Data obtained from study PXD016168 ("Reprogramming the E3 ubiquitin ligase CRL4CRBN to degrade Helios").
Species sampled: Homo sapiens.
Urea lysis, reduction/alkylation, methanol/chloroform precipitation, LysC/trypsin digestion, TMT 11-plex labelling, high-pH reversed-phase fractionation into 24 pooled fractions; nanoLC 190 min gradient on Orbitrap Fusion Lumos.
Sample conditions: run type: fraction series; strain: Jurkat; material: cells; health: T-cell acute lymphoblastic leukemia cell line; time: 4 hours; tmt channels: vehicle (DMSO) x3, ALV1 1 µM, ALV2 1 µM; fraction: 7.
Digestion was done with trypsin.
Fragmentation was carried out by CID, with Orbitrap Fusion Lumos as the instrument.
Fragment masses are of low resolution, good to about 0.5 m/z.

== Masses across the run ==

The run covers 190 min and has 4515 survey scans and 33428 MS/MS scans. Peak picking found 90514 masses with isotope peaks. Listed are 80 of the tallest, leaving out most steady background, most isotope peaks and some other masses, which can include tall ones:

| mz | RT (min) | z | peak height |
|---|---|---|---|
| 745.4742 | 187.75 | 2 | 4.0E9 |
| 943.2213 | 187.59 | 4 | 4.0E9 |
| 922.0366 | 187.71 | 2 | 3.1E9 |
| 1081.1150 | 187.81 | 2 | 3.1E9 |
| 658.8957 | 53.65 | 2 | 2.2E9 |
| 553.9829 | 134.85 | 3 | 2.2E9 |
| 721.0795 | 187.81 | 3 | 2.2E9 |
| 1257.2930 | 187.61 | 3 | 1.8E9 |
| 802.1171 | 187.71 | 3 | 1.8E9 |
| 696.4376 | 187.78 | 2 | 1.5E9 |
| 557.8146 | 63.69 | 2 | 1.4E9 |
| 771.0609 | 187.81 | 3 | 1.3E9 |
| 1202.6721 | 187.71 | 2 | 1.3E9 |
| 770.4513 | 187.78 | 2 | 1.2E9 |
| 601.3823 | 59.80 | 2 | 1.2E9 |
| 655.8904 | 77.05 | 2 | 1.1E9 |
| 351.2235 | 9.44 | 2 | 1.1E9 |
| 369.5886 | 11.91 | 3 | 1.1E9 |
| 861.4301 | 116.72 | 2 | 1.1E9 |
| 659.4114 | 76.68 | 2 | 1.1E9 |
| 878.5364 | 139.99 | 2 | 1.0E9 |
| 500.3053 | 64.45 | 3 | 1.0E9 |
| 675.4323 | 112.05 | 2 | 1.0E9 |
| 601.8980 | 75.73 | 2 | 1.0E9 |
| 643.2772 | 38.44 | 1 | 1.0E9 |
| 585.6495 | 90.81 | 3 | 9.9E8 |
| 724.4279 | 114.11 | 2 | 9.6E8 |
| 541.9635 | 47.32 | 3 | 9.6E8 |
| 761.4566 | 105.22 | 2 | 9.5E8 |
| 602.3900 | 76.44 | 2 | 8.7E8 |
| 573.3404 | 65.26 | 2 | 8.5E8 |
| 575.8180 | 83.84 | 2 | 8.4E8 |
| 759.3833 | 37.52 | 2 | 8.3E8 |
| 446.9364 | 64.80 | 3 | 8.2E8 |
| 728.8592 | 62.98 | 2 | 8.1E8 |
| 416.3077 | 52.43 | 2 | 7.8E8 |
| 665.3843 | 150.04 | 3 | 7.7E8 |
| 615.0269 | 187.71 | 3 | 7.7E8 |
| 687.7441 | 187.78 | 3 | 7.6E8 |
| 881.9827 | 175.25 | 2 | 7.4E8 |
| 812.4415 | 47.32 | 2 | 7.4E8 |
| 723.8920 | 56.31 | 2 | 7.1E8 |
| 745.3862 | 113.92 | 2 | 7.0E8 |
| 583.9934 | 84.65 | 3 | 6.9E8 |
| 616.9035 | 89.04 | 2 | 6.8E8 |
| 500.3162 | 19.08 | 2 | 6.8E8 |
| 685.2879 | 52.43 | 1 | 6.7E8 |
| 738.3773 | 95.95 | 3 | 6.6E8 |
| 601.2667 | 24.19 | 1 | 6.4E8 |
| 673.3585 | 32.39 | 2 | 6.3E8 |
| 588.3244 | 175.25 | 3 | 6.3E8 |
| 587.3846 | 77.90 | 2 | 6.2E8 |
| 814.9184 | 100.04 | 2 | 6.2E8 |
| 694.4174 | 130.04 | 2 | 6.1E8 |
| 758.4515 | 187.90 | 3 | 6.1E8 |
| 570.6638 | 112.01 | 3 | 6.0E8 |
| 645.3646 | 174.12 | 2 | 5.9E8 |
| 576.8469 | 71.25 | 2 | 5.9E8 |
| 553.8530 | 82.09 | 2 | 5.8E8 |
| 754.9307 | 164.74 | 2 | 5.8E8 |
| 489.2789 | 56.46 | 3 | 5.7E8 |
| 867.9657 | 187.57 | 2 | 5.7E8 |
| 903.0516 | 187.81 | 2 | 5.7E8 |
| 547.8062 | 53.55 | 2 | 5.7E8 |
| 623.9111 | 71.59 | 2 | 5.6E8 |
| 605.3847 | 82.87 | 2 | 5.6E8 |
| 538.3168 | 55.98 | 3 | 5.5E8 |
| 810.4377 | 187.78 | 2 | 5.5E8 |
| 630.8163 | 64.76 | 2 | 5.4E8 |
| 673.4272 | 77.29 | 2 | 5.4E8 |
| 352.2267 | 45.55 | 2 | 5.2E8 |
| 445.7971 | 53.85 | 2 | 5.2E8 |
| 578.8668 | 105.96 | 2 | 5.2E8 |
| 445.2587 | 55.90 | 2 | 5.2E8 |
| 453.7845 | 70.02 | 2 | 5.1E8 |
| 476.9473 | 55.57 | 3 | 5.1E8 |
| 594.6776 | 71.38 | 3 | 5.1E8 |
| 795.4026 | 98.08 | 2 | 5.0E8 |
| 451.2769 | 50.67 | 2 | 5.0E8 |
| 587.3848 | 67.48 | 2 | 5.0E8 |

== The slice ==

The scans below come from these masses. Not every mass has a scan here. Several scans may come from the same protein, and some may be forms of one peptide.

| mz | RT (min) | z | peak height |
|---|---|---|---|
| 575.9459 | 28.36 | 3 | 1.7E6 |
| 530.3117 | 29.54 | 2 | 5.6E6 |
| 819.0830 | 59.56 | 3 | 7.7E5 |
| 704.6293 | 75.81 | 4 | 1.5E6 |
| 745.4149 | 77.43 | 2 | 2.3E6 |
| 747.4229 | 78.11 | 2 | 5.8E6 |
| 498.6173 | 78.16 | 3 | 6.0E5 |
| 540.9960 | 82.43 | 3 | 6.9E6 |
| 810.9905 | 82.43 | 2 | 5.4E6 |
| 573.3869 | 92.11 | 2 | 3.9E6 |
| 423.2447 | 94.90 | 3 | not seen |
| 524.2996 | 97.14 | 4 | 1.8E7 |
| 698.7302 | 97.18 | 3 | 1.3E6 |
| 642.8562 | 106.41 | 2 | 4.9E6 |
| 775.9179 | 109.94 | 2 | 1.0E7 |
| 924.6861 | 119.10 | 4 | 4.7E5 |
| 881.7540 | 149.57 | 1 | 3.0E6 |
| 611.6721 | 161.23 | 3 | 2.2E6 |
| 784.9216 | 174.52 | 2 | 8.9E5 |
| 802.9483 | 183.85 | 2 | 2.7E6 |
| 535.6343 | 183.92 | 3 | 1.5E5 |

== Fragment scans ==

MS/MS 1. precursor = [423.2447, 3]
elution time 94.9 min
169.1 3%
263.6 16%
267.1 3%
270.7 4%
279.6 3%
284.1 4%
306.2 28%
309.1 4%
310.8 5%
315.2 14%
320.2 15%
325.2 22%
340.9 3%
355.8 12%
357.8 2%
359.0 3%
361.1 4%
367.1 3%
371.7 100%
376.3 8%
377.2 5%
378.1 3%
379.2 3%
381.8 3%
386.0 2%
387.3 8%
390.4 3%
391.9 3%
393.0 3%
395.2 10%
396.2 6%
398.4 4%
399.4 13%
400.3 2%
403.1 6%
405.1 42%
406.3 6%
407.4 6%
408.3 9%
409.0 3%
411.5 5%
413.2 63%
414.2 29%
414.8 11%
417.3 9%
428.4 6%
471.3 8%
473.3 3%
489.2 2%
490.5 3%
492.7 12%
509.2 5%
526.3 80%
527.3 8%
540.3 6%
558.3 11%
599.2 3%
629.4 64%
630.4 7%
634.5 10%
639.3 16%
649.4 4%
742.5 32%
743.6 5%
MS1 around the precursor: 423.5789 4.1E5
Peak assignments: 284.1 is y2 +QH; 413.2 is y3 +E; 526.3 is y4 +L; 263.6 is y4²⁺; 639.3 is y5 +L; 320.2 is y5²⁺; 355.8 is y6²⁺ +A; 399.4 is y7²⁺ +S; 471.3 is b3 +[TMT6plex]-AAV; 558.3 is b4 +S; 629.4 is b5 +A; 315.2 is b5²⁺; 742.5 is b6 +L; 371.7 is b6²⁺; 492.7 is b8²⁺ +LE; 267.1 is y2-NH3; 395.2 is y3-H2O; 509.2 is y4-NH3; 540.3 is b4-H2O; 306.2 is b5-H2O²⁺; 417.3 is prec-H2O³⁺; 527.3 is y4 isotope; 630.4 is b5 isotope; 743.6 is b6 isotope
Ranking: {"[TMT6plex]-AAVSALLEQH": "99%"}
From: Unconventional myosin-Ig (MYO1G, B0I1T2)

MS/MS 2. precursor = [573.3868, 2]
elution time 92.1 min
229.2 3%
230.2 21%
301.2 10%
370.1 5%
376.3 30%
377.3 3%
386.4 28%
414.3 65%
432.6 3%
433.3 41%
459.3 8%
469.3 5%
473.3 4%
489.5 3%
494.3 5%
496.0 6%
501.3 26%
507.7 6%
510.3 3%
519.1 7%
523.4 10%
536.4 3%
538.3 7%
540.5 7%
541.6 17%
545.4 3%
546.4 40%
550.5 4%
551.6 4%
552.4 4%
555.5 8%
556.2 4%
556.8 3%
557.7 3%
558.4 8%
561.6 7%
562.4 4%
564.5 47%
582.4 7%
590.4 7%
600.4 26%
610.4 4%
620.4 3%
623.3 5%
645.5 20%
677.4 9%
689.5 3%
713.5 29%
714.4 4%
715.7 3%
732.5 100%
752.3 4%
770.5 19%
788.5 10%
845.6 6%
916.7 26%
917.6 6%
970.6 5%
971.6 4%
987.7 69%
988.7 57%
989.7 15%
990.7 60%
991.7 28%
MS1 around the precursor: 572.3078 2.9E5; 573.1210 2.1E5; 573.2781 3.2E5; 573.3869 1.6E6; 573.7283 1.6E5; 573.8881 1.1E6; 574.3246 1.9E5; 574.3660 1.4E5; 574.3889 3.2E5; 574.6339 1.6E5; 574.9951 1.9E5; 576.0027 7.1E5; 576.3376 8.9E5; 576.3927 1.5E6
Peak assignments: 376.3 is y1 +K[TMT6plex]; 433.3 is y2 +G; 546.4 is y3 +L; 645.5 is y4 +V; 732.5 is y5 +S; 845.6 is y6 +L; 301.2 is b1 +[TMT6plex]-A; 414.3 is b2 +L; 501.3 is b3 +S; 600.4 is b4 +V; 713.5 is b5 +L; 770.5 is b6 +G; 582.4 is b4-H2O; 386.4 is a2; 473.3 is a3; 564.5 is prec-H2O²⁺; 377.3 is y1 isotope
Ranking: {"[TMT6plex]-ALSVLGK[TMT6plex]": "99%"}
From: Isoform 2 of Zinc finger homeobox protein 4 (ZFHX4, Q86UP3-2) (or a close relative)

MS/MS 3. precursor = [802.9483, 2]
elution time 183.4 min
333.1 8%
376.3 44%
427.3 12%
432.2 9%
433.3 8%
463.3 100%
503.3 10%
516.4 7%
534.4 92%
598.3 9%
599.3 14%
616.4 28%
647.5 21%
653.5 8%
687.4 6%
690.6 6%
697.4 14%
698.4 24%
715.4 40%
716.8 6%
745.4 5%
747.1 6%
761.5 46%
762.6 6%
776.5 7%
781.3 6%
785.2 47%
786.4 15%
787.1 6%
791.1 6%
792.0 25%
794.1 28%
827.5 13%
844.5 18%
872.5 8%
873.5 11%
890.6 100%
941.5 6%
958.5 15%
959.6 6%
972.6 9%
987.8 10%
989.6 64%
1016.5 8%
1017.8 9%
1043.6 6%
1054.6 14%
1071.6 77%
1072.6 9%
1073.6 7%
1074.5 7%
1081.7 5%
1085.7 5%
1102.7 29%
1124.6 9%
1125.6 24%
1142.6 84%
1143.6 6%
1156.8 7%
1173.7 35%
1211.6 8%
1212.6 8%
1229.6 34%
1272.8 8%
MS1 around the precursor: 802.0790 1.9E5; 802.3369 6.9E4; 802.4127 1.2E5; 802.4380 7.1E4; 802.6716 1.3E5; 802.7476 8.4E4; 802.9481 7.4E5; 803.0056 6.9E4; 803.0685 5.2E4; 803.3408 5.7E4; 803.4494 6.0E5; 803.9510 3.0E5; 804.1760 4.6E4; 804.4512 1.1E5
Peak assignments: 376.3 is y1 +K[TMT6plex]; 463.3 is y2 +S; 534.4 is y3 +A; 647.5 is y4 +L; 761.5 is y5 +N; 890.6 is y6 +E; 989.6 is y7 +V; 1102.7 is y8 +L; 1173.7 is y9 +A; 1272.8 is y10 +V; 333.1 is b3 +NSM; 432.2 is b4 +V; 503.3 is b5 +A; 616.4 is b6 +L; 715.4 is b7 +V; 844.5 is b8 +E; 958.5 is b9 +N; 1071.6 is b10 +L; 1142.6 is b11 +A; 1229.6 is b12 +S; 516.4 is y3-H2O; 872.5 is y6-H2O; 873.5 is y6-NH3; 972.6 is y7-NH3; 1085.7 is y8-NH3; 1156.8 is y9-NH3; 598.3 is b6-H2O; 599.3 is b6-NH3; 697.4 is b7-H2O; 698.4 is b7-NH3; 827.5 is b8-NH3; 941.5 is b9-NH3; 1054.6 is b10-NH3; 1124.6 is b11-H2O; 1125.6 is b11-NH3; 1211.6 is b12-H2O; 687.4 is a7; 1043.6 is a10; 794.1 is prec-H2O²⁺; 762.6 is y5 isotope; 959.6 is b9 isotope; 1072.6 is b10 isotope; 1143.6 is b11 isotope
Ranking: {"NSMVALVENLASK[TMT6plex]": "99%"}
From: Unconventional myosin-Ig (MYO1G, B0I1T2)

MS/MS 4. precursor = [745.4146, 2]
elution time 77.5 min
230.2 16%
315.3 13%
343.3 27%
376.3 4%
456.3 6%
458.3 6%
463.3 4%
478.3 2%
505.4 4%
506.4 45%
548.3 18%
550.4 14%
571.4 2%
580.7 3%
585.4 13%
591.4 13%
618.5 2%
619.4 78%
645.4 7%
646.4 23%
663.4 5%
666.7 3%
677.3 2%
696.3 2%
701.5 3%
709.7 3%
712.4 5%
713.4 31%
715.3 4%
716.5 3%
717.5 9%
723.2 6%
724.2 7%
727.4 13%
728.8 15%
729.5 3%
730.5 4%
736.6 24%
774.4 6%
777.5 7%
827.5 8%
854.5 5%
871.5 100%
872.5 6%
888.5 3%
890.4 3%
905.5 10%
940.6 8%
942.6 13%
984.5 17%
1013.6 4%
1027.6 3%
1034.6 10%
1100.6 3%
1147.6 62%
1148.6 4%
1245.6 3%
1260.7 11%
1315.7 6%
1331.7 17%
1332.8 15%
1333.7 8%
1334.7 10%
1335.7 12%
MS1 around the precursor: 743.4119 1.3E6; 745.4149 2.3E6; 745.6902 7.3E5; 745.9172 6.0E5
Peak assignments: 548.3 is y5; 677.3 is y6 +E; 774.4 is y7 +P; 871.5 is y8 +P; 984.5 is y9 +L; 1147.6 is y10 +Y; 343.3 is b1 +[TMT6plex]-I; 506.4 is b2 +Y; 619.4 is b3 +L; 716.5 is b4 +P; 942.6 is b6 +PE; 1013.6 is b7 +A; 1100.6 is b8 +S; 1315.7 is b10 +SQ; 854.5 is y8-NH3; 315.3 is a1; 478.3 is a2; 591.4 is a3; 736.6 is prec-H2O²⁺; 872.5 is y8 isotope; 1148.6 is y10 isotope
Ranking: {"[TMT6plex]-IYLPPEASSQR": "99%"}
From: Mis18-binding protein 1 (MIS18BP1, Q6P0N0)

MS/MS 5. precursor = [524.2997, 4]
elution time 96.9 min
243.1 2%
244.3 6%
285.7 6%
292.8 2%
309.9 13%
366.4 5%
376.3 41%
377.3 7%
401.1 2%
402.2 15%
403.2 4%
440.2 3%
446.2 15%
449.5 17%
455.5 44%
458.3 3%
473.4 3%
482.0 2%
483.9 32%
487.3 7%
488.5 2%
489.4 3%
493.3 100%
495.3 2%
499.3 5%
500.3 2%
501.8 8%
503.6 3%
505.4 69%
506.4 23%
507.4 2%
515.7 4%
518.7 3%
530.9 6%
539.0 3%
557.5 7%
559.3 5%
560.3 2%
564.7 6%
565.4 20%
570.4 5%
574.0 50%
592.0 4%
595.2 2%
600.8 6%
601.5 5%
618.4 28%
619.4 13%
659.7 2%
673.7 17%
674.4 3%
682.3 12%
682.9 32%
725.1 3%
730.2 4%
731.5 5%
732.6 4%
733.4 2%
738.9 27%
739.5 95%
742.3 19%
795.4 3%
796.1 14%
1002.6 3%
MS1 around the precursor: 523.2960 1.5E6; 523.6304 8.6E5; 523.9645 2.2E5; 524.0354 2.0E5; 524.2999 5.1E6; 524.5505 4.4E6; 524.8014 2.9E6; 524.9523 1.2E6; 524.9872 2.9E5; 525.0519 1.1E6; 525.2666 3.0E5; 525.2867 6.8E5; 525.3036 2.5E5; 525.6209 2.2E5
Peak assignments: 376.3 is y1 +K[TMT6plex]; 505.4 is y2 +E; 618.4 is y3 +L; 309.9 is y3²⁺; 731.5 is y4 +L; 742.3 is y11²⁺; 565.4 is y13³⁺ +PI; 402.2 is b2 +[TMT6plex]-GD; 499.3 is b3 +P; 557.5 is b9²⁺; 600.8 is b10²⁺ +S; 682.3 is b11²⁺ +Y; 455.5 is b11³⁺; 738.9 is b12²⁺ +L; 493.3 is b12³⁺; 795.4 is b13²⁺ +L; 574.0 is b14³⁺ +E; 487.3 is y2-H2O; 673.7 is b11-H2O²⁺; 449.5 is b11-H2O³⁺; 377.3 is y1 isotope; 403.2 is b2 isotope; 488.5 is y2-H2O isotope; 500.3 is b3 isotope; 506.4 is y2 isotope; 619.4 is y3 isotope
Ranking: {"[TMT6plex]-GDPIGGHIHSYLLEK[TMT6plex]": "99%"}
From: Unconventional myosin-Ig (MYO1G, B0I1T2)

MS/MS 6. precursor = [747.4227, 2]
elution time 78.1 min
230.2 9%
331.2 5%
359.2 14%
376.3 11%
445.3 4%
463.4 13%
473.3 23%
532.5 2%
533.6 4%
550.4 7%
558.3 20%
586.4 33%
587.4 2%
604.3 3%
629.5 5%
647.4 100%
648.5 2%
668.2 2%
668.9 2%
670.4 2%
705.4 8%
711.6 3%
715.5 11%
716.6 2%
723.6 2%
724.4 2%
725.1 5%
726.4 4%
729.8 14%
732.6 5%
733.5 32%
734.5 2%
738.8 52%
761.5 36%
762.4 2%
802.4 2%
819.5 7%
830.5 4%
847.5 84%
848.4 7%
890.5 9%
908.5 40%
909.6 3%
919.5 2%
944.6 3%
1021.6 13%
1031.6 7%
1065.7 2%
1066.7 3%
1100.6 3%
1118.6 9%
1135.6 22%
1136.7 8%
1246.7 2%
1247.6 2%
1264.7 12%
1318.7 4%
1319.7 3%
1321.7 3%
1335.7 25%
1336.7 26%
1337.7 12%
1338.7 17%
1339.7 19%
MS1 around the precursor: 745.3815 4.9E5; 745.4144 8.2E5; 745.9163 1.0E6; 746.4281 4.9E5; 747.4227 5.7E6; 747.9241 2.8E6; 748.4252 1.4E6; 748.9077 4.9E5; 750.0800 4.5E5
Peak assignments: 376.3 is y1 +K[TMT6plex]; 463.4 is y2 +S; 550.4 is y3 +S; 647.4 is y4 +P; 761.5 is y5 +N; 908.5 is y6 +F; 1021.6 is y7 +L; 1135.6 is y8 +N; 359.2 is b1 +[TMT6plex]-E; 473.3 is b2 +N; 586.4 is b3 +L; 733.5 is b4 +F; 847.5 is b5 +N; 944.6 is b6 +P; 1031.6 is b7 +S; 1118.6 is b8 +S; 532.5 is y3-H2O; 629.5 is y4-H2O; 890.5 is y6-H2O; 715.5 is b4-H2O; 830.5 is b5-NH3; 1100.6 is b8-H2O; 331.2 is a1; 558.3 is a3; 705.4 is a4; 819.5 is a5; 738.8 is prec-H2O²⁺; 587.4 is b3 isotope; 648.5 is y4 isotope; 716.6 is b4-H2O isotope; 734.5 is b4 isotope; 762.4 is y5 isotope; 848.4 is b5 isotope; 909.6 is y6 isotope; 1136.7 is y8 isotope
Ranking: {"[TMT6plex]-ENLFNPSSK[TMT6plex]": "99%"}
From: Spatacsin (SPG11, Q96JI7)

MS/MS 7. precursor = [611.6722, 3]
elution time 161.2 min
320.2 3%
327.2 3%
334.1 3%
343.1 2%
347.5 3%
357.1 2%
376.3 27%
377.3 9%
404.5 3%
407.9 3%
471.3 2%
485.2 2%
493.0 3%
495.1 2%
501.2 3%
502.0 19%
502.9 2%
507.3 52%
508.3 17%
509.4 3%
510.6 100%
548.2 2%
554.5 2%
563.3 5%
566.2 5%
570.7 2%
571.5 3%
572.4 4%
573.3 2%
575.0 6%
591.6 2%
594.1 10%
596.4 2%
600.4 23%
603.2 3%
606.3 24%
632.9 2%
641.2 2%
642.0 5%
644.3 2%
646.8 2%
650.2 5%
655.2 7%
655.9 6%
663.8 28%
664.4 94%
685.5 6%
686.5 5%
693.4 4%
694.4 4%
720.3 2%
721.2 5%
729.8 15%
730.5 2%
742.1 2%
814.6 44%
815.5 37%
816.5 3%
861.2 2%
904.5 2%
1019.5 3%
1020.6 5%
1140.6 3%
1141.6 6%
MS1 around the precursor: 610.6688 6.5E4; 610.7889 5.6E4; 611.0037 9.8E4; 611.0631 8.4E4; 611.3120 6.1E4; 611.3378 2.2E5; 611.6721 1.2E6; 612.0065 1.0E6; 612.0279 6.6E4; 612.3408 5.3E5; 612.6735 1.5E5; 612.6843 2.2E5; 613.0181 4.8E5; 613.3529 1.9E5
Peak assignments: 376.3 is y1 +K[TMT6plex]; 507.3 is y2 +M; 693.4 is y3 +W; 1019.5 is y6 +PDN; 510.6 is y6²⁺; 575.0 is y7²⁺ +E; 572.4 is b3 +[TMT6plex]-IQT; 685.5 is b4 +L; 814.6 is b5 +E; 407.9 is b5²⁺; 1140.6 is b8 +PDN; 663.8 is b9²⁺ +W; 729.8 is b10²⁺ +M; 377.3 is y1 isotope; 508.3 is y2 isotope; 573.3 is b3 isotope
Ranking: {"[TMT6plex]-IQTLEPDNWMK[TMT6plex]": "99%"}
From: Radical S-adenosyl methionine domain-containing protein 1, mitochondrial (RSAD1, Q9HA92)

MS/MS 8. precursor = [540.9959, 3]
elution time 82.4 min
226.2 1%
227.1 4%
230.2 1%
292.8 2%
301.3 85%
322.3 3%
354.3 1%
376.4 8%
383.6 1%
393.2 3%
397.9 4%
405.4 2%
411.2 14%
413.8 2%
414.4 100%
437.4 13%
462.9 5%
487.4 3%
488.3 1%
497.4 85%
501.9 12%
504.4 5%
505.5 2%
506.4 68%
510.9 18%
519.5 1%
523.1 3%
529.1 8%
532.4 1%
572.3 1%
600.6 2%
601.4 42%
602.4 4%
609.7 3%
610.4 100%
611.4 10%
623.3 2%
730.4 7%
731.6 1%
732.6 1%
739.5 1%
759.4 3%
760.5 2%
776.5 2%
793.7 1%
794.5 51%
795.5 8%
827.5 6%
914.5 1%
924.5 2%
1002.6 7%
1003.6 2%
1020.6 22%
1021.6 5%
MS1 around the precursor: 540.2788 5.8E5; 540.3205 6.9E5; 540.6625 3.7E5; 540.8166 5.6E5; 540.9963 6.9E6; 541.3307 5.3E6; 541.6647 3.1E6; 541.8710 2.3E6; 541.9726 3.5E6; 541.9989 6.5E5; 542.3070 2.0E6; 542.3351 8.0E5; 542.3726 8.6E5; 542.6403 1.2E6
Peak assignments: 376.4 is y1 +K[TMT6plex]; 504.4 is y2 +Q; 601.4 is y3 +P; 301.3 is y3²⁺; 730.4 is y4 +E; 827.5 is y5 +P; 414.4 is y5²⁺; 914.5 is y6 +S; 506.4 is y7²⁺ +P; 610.4 is b4; 794.5 is b6 +PS; 397.9 is b6²⁺; 1020.6 is b8 +PE; 510.9 is b8²⁺; 487.4 is y2-NH3; 497.4 is y7-H2O²⁺; 437.4 is b7-H2O²⁺; 1002.6 is b8-H2O; 501.9 is b8-H2O²⁺; 505.5 is y2 isotope; 602.4 is y3 isotope; 611.4 is b4 isotope; 731.6 is y4 isotope; 795.5 is b6 isotope; 1003.6 is b8-H2O isotope; 1021.6 is b8 isotope
Ranking: {"[TMT6plex]-LAPVPSPEPQK[TMT6plex]": "99%"}
From: Chromosome alignment-maintaining phosphoprotein 1 (CHAMP1, Q96JM3)

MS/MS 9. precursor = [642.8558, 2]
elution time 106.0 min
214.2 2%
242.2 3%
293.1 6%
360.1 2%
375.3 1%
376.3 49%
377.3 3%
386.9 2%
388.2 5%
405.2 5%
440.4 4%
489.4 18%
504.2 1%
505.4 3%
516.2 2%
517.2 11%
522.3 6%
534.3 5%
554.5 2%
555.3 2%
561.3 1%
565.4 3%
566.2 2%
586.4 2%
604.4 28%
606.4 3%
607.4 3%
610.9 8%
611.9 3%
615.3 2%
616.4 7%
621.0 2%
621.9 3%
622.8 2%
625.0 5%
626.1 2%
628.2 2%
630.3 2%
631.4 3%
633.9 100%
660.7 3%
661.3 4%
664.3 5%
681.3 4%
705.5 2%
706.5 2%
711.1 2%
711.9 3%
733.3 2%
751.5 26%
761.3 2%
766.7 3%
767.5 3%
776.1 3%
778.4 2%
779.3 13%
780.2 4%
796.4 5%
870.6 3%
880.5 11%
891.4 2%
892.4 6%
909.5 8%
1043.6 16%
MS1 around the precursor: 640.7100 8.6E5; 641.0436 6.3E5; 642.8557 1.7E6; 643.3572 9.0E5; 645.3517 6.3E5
Peak assignments: 376.3 is y1 +K[TMT6plex]; 489.4 is y2 +I; 604.4 is y3 +D; 751.5 is y4 +F; 880.5 is y5 +E; 1043.6 is y6 +Y; 522.3 is y6²⁺; 242.2 is b2 +QL; 405.2 is b3 +Y; 534.3 is b4 +E; 681.3 is b5 +F; 796.4 is b6 +D; 909.5 is b7 +I; 586.4 is y3-H2O; 388.2 is b3-NH3; 516.2 is b4-H2O; 517.2 is b4-NH3; 664.3 is b5-NH3; 778.4 is b6-H2O; 779.3 is b6-NH3; 891.4 is b7-H2O; 892.4 is b7-NH3; 214.2 is a2; 633.9 is prec-H2O²⁺; 780.2 is b6-NH3 isotope
Ranking: {"QLYEFDIK[TMT6plex]": "99%"}
From: N-acetylglucosamine-6-sulfatase (GNS, P15586)

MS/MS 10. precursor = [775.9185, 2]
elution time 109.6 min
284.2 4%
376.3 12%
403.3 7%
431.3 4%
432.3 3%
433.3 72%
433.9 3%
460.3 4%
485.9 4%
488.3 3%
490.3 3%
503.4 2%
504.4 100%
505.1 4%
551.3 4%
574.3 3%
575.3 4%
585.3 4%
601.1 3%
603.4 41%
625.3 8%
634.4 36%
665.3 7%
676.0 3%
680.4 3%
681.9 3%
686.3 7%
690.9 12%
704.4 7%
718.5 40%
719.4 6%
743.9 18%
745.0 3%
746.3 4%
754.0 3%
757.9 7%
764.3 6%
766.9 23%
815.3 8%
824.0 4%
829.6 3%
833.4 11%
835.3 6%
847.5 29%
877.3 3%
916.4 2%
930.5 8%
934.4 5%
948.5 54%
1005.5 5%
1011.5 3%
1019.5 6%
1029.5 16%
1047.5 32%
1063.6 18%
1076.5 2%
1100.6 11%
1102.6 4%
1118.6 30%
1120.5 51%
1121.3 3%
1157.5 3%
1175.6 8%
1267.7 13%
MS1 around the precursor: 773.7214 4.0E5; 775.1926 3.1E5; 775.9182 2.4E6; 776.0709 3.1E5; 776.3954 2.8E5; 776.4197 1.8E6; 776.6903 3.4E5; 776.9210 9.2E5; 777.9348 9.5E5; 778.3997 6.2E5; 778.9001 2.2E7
Peak assignments: 376.3 is y1 +K[TMT6plex]; 433.3 is y2 +G; 504.4 is y3 +A; 603.4 is y4 +V; 718.5 is y5 +D; 847.5 is y6 +E; 948.5 is y7 +T; 1063.6 is y8 +D; 1120.5 is y9 +G; 1267.7 is y10 +F; 634.4 is y10²⁺; 690.9 is y11²⁺ +I; 284.2 is b3 +LGI; 431.3 is b4 +F; 488.3 is b5 +G; 704.4 is b7 +DT; 833.4 is b8 +E; 1047.5 is b10 +DV; 1118.6 is b11 +A; 1175.6 is b12 +G; 829.6 is y6-H2O; 1102.6 is y9-H2O; 686.3 is b7-H2O; 815.3 is b8-H2O; 1029.5 is b10-H2O; 1100.6 is b11-H2O; 1157.5 is b12-H2O; 403.3 is a4; 460.3 is a5; 1019.5 is a10; 930.5 is y7-H2O or b9-H2O; 766.9 is prec-H2O²⁺
Ranking: {"LGIFGDTEDVAGK[TMT6plex]": "99%"}
From: Sarcoplasmic/endoplasmic reticulum calcium ATPase 3 (ATP2A3, Q93084)

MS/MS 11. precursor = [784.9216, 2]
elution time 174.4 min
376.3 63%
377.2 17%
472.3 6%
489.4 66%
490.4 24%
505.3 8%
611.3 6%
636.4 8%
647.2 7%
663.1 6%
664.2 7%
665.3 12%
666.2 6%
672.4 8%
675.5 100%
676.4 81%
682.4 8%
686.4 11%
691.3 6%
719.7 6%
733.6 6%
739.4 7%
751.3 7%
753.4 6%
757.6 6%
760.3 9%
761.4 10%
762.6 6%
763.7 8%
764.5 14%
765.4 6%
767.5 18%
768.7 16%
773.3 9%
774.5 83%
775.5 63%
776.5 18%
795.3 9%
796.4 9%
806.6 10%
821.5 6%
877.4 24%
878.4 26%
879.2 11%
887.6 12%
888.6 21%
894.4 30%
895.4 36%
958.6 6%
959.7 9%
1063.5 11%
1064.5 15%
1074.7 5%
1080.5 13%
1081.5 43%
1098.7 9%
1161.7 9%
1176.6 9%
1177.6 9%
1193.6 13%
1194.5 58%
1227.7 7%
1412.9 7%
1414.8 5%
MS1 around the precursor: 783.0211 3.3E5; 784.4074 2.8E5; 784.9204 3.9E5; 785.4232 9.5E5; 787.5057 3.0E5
Peak assignments: 376.3 is y1 +K[TMT6plex]; 489.4 is y2 +L; 675.5 is y3 +W; 774.5 is y4 +V; 887.6 is y5 +I; 958.6 is y6 +A; 719.7 is y10²⁺; 611.3 is b5; 682.4 is b6 +A; 795.3 is b7 +I; 894.4 is b8 +V; 1080.5 is b9 +W; 1193.6 is b10 +L; 472.3 is y2-NH3; 757.6 is y4-NH3; 664.2 is b6-H2O; 665.3 is b6-NH3; 877.4 is b8-NH3; 1063.5 is b9-NH3; 1176.6 is b10-NH3; 377.2 is y1 isotope; 490.4 is y2 isotope; 666.2 is b6-NH3 isotope
Ranking: {"MNYSDAIVWLK[TMT6plex]": "99%"}
From: Asparagine--tRNA ligase, cytoplasmic (NARS1, O43776)

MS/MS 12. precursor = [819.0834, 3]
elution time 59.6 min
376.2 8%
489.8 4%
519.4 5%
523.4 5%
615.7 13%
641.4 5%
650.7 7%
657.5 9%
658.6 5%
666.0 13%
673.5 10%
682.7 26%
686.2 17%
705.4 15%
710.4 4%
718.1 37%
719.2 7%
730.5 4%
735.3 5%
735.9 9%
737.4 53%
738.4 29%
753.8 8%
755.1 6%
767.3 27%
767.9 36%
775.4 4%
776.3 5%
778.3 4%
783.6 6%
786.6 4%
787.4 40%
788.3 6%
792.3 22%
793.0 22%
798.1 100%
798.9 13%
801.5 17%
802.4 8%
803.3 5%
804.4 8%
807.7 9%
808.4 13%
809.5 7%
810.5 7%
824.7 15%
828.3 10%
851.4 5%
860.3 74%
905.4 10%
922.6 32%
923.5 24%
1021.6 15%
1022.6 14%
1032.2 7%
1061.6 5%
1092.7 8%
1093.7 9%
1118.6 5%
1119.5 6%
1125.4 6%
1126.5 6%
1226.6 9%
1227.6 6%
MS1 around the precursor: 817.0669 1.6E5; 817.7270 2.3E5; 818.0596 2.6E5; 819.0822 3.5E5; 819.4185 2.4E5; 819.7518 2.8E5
Peak assignments: 376.2 is y1 +K[TMT6plex]; 737.4 is y4 +PTY; 808.4 is y5 +A; 922.6 is y6 +N; 1021.6 is y7 +V; 1092.7 is y8 +A; 615.7 is y9²⁺ +H; 666.0 is y10²⁺ +T; 730.5 is y11²⁺ +E; 1125.4 is b8; 1226.6 is b9 +T; 682.7 is b10²⁺ +H; 718.1 is b11²⁺ +A; 767.3 is b12²⁺ +V; 824.7 is b13²⁺ +N; 860.3 is b14²⁺ +A; 905.4 is y6-NH3; 673.5 is b10-H2O²⁺; 738.4 is y4 isotope; 809.5 is y5 isotope; 1227.6 is b9 isotope
Ranking: {"[TMT6plex]-M[Oxidation]TSGSWTETHAVNAPTYK[TMT6plex]": "99%"}
From: Receptor-type tyrosine-protein phosphatase kappa (PTPRK, Q15262)

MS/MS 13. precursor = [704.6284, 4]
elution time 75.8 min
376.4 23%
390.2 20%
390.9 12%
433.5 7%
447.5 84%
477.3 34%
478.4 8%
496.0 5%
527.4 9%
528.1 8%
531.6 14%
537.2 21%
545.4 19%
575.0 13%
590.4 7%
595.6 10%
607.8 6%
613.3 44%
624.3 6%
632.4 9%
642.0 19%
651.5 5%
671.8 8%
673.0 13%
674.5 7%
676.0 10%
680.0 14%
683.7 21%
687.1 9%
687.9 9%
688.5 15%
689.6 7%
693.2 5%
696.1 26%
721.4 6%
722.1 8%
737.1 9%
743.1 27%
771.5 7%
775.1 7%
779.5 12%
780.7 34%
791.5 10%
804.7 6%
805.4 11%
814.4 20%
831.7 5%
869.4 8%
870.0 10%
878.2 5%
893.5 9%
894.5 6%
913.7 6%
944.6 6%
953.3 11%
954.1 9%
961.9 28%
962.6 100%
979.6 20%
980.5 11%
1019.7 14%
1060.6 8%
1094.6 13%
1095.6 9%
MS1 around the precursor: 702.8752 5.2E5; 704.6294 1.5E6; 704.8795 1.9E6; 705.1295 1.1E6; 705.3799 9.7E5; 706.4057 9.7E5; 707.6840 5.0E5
Peak assignments: 376.4 is y1 +K[TMT6plex]; 477.3 is y2 +T; 590.4 is y3 +I; 791.5 is y5 +SN; 979.6 is y7 +GM; 1094.6 is y8 +N[Deamidated]; 673.0 is y10²⁺ +HL; 721.4 is y11²⁺ +P; 878.2 is y14²⁺ +QGQ; 913.7 is y15²⁺ +A; 961.9 is y16²⁺ +P; 642.0 is y16³⁺; 545.4 is b3 +[TMT6plex]-ITT; 779.5 is b5 +PH; 390.2 is b5²⁺; 893.5 is b6 +N; 447.5 is b6²⁺; 496.0 is b7²⁺ +P; 531.6 is b8²⁺ +A; 687.9 is b11²⁺ +QGQ; 613.3 is b15³⁺; 632.4 is b16³⁺ +G; 780.7 is b20³⁺; 527.4 is b3-H2O; 814.4 is y13²⁺ or b21³⁺; 478.4 is y2 isotope; 894.5 is b6 isotope; 980.5 is y7 isotope; 1095.6 is y8 isotope
Ranking: {"[TMT6plex]-ITTPHNPAQGQPHLN[Deamidated]GMSNITK[TMT6plex]": "90%"}
From: Poly(A) polymerase gamma (PAPOLG, Q9BWT3)

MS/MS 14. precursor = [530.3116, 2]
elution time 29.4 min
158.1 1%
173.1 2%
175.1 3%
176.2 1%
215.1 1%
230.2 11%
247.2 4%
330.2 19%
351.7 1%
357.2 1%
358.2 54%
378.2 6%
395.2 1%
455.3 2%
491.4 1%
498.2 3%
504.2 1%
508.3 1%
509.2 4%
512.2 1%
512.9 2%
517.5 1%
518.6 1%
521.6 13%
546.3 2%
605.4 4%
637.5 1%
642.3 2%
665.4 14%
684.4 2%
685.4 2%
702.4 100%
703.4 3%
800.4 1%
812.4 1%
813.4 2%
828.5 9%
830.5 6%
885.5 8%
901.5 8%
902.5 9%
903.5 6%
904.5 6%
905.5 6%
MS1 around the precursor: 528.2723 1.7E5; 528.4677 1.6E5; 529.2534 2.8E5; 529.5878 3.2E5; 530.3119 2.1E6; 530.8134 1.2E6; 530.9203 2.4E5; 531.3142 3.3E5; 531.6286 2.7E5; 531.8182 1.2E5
Peak assignments: 175.1 is y1 +R; 395.2 is y3 +YG; 605.4 is y5 +PL; 702.4 is y6 +P; 358.2 is b1 +[TMT6plex]-Q; 665.4 is b4 +PPL; 828.5 is b5 +Y; 885.5 is b6 +G; 378.2 is y3-NH3; 684.4 is y6-H2O; 685.4 is y6-NH3; 330.2 is a1; 521.6 is prec-H2O²⁺; 703.4 is y6 isotope
Ranking: {"[TMT6plex]-QPPLYGR": "99%"}
From: Unconventional myosin-Ig (MYO1G, B0I1T2)

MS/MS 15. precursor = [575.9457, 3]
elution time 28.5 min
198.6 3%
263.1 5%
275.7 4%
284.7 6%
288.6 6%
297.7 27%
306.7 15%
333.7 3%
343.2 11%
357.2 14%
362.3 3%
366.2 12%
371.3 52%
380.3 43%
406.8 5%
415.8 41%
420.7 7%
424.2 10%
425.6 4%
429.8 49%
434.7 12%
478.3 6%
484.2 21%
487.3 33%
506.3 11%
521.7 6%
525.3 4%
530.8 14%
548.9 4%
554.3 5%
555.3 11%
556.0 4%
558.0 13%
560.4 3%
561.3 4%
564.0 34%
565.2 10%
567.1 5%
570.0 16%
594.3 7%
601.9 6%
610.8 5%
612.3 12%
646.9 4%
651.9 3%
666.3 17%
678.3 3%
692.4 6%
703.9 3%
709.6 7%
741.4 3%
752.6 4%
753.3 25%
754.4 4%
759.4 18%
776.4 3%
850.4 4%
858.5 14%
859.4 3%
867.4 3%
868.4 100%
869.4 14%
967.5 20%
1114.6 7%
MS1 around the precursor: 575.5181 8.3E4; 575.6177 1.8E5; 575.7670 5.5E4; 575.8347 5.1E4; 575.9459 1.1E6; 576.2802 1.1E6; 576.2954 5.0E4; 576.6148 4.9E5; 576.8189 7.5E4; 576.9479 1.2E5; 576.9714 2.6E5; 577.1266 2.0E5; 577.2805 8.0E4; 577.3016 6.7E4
Peak assignments: 343.2 is y3 +PAR; 506.3 is y4 +Y; 666.3 is y5 +C[Carbamidomethyl]; 333.7 is y5²⁺; 753.3 is y6 +S; 868.4 is y7 +N[Deamidated]; 434.7 is y7²⁺; 967.5 is y8 +V; 484.2 is y8²⁺; 1114.6 is y9 +F; 558.0 is y9²⁺; 651.9 is y11²⁺ +TS; 424.2 is b2 +[TMT6plex]-GH; 525.3 is b3 +T; 263.1 is b3²⁺; 612.3 is b4 +S; 306.7 is b4²⁺; 759.4 is b5 +F; 380.3 is b5²⁺; 858.5 is b6 +V; 429.8 is b6²⁺; 487.3 is b7²⁺ +N[Deamidated]; 530.8 is b8²⁺ +S; 610.8 is b9²⁺ +C[Carbamidomethyl]; 692.4 is b10²⁺ +Y; 776.4 is b12²⁺ +PA; 850.4 is y7-H2O; 594.3 is b4-H2O; 570.0 is prec-H2O³⁺; 754.4 is y6 isotope; 859.4 is b6 isotope; 869.4 is y7 isotope
Ranking: {"[TMT6plex]-GHTSFVN[Deamidated]SC[Carbamidomethyl]YPAR": "99%"}
From: U5 small nuclear ribonucleoprotein 40 kDa protein (SNRNP40, Q96DI7)

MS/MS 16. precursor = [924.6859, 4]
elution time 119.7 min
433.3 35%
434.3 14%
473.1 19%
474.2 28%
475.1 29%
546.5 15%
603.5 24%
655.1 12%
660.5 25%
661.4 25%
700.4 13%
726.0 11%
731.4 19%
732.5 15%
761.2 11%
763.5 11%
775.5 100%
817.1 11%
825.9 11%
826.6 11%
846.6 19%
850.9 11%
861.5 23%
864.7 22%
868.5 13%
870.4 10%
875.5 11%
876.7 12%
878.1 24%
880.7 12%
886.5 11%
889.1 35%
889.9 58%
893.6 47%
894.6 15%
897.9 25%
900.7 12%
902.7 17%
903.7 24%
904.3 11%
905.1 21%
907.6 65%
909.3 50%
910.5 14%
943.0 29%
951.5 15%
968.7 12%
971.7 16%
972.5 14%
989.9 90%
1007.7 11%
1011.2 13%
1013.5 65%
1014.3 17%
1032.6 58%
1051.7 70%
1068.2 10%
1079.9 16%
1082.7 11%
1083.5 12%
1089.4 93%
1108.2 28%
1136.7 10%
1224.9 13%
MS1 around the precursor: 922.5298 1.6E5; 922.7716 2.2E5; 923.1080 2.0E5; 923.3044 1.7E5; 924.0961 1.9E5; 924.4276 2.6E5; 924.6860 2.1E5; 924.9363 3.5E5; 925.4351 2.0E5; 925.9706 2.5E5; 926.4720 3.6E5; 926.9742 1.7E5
Peak assignments: 433.3 is y2 +GK[TMT6plex]; 546.5 is y3 +L; 603.5 is y4 +G; 660.5 is y5 +G; 731.4 is y6 +A; 878.1 is y14²⁺; 909.3 is b6; 1136.7 is b8 +VQ; 971.7 is b15²⁺; 846.6 is y7 or b13²⁺; 1011.2 is b16-H2O²⁺ or y25³⁺; 434.3 is y2 isotope; 910.5 is b6 isotope
Ranking: {"[TMT6plex]-GTDYENVQIHM[Oxidation]GTIHPEFC[Carbamidomethyl]DEMDAGGLGK[TMT6plex]": "70%", "[TMT6plex]-GTDYENVQIHMGTIHPEFC[Carbamidomethyl]DEM[Oxidation]DAGGLGK[TMT6plex]": "15%"}
From: Chromosome alignment-maintaining phosphoprotein 1 (CHAMP1, Q96JM3)

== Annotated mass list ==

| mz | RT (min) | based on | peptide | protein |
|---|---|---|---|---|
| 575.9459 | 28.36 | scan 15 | [TMT6plex]-GHTSFVN[Deamidated]SC[Carbamidomethyl]YPAR | SNRNP40 |
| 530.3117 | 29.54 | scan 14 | [TMT6plex]-QPPLYGR | MYO1G |
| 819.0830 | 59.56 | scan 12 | [TMT6plex]-M[Oxidation]TSGSWTETHAVNAPTYK[TMT6plex] | PTPRK |
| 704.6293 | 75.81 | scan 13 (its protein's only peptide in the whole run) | [TMT6plex]-ITTPHNPAQGQPHLN[Deamidated]GMSNITK[TMT6plex] | PAPOLG (rests on one peptide) |
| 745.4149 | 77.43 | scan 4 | [TMT6plex]-IYLPPEASSQR | MIS18BP1 |
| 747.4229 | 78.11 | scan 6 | [TMT6plex]-ENLFNPSSK[TMT6plex] | SPG11 |
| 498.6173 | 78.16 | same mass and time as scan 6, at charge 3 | [TMT6plex]-ENLFNPSSK[TMT6plex] | SPG11 |
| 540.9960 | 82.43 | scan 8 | [TMT6plex]-LAPVPSPEPQK[TMT6plex] | CHAMP1 |
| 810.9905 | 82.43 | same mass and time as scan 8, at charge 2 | [TMT6plex]-LAPVPSPEPQK[TMT6plex] | CHAMP1 |
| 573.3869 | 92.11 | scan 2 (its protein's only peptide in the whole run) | [TMT6plex]-ALSVLGK[TMT6plex] | ZFHX4 (or a close relative) (rests on one peptide) |
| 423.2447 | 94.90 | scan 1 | [TMT6plex]-AAVSALLEQH | MYO1G |
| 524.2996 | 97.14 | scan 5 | [TMT6plex]-GDPIGGHIHSYLLEK[TMT6plex] | MYO1G |
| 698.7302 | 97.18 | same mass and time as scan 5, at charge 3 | [TMT6plex]-GDPIGGHIHSYLLEK[TMT6plex] | MYO1G |
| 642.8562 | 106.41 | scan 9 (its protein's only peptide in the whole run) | QLYEFDIK[TMT6plex] | GNS (rests on one peptide) |
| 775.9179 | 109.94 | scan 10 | LGIFGDTEDVAGK[TMT6plex] | ATP2A3 |
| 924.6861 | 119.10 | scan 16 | [TMT6plex]-GTDYENVQIHM[Oxidation]GTIHPEFC[Carbamidomethyl]DEMDAGGLGK[TMT6plex] (site uncertain) | CHAMP1 |
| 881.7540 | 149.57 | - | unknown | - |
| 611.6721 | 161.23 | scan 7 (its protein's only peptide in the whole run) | [TMT6plex]-IQTLEPDNWMK[TMT6plex] | RSAD1 (rests on one peptide) |
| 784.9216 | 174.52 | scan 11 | MNYSDAIVWLK[TMT6plex] | NARS1 |
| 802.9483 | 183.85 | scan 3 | NSMVALVENLASK[TMT6plex] | MYO1G |
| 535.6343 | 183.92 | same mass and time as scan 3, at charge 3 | NSMVALVENLASK[TMT6plex] | MYO1G |

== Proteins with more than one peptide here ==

- Scans 1, 3, 5 and 14: 4 peptides of Unconventional myosin-Ig (MYO1G, B0I1T2). These scans cover residues 174-188, 582-594, 669-678 and 764-770 of its 1018 residues.
- Scans 8 and 16: 2 peptides of Chromosome alignment-maintaining phosphoprotein 1 (CHAMP1, Q96JM3). These scans cover residues 23-51 and 199-209 of its 812 residues.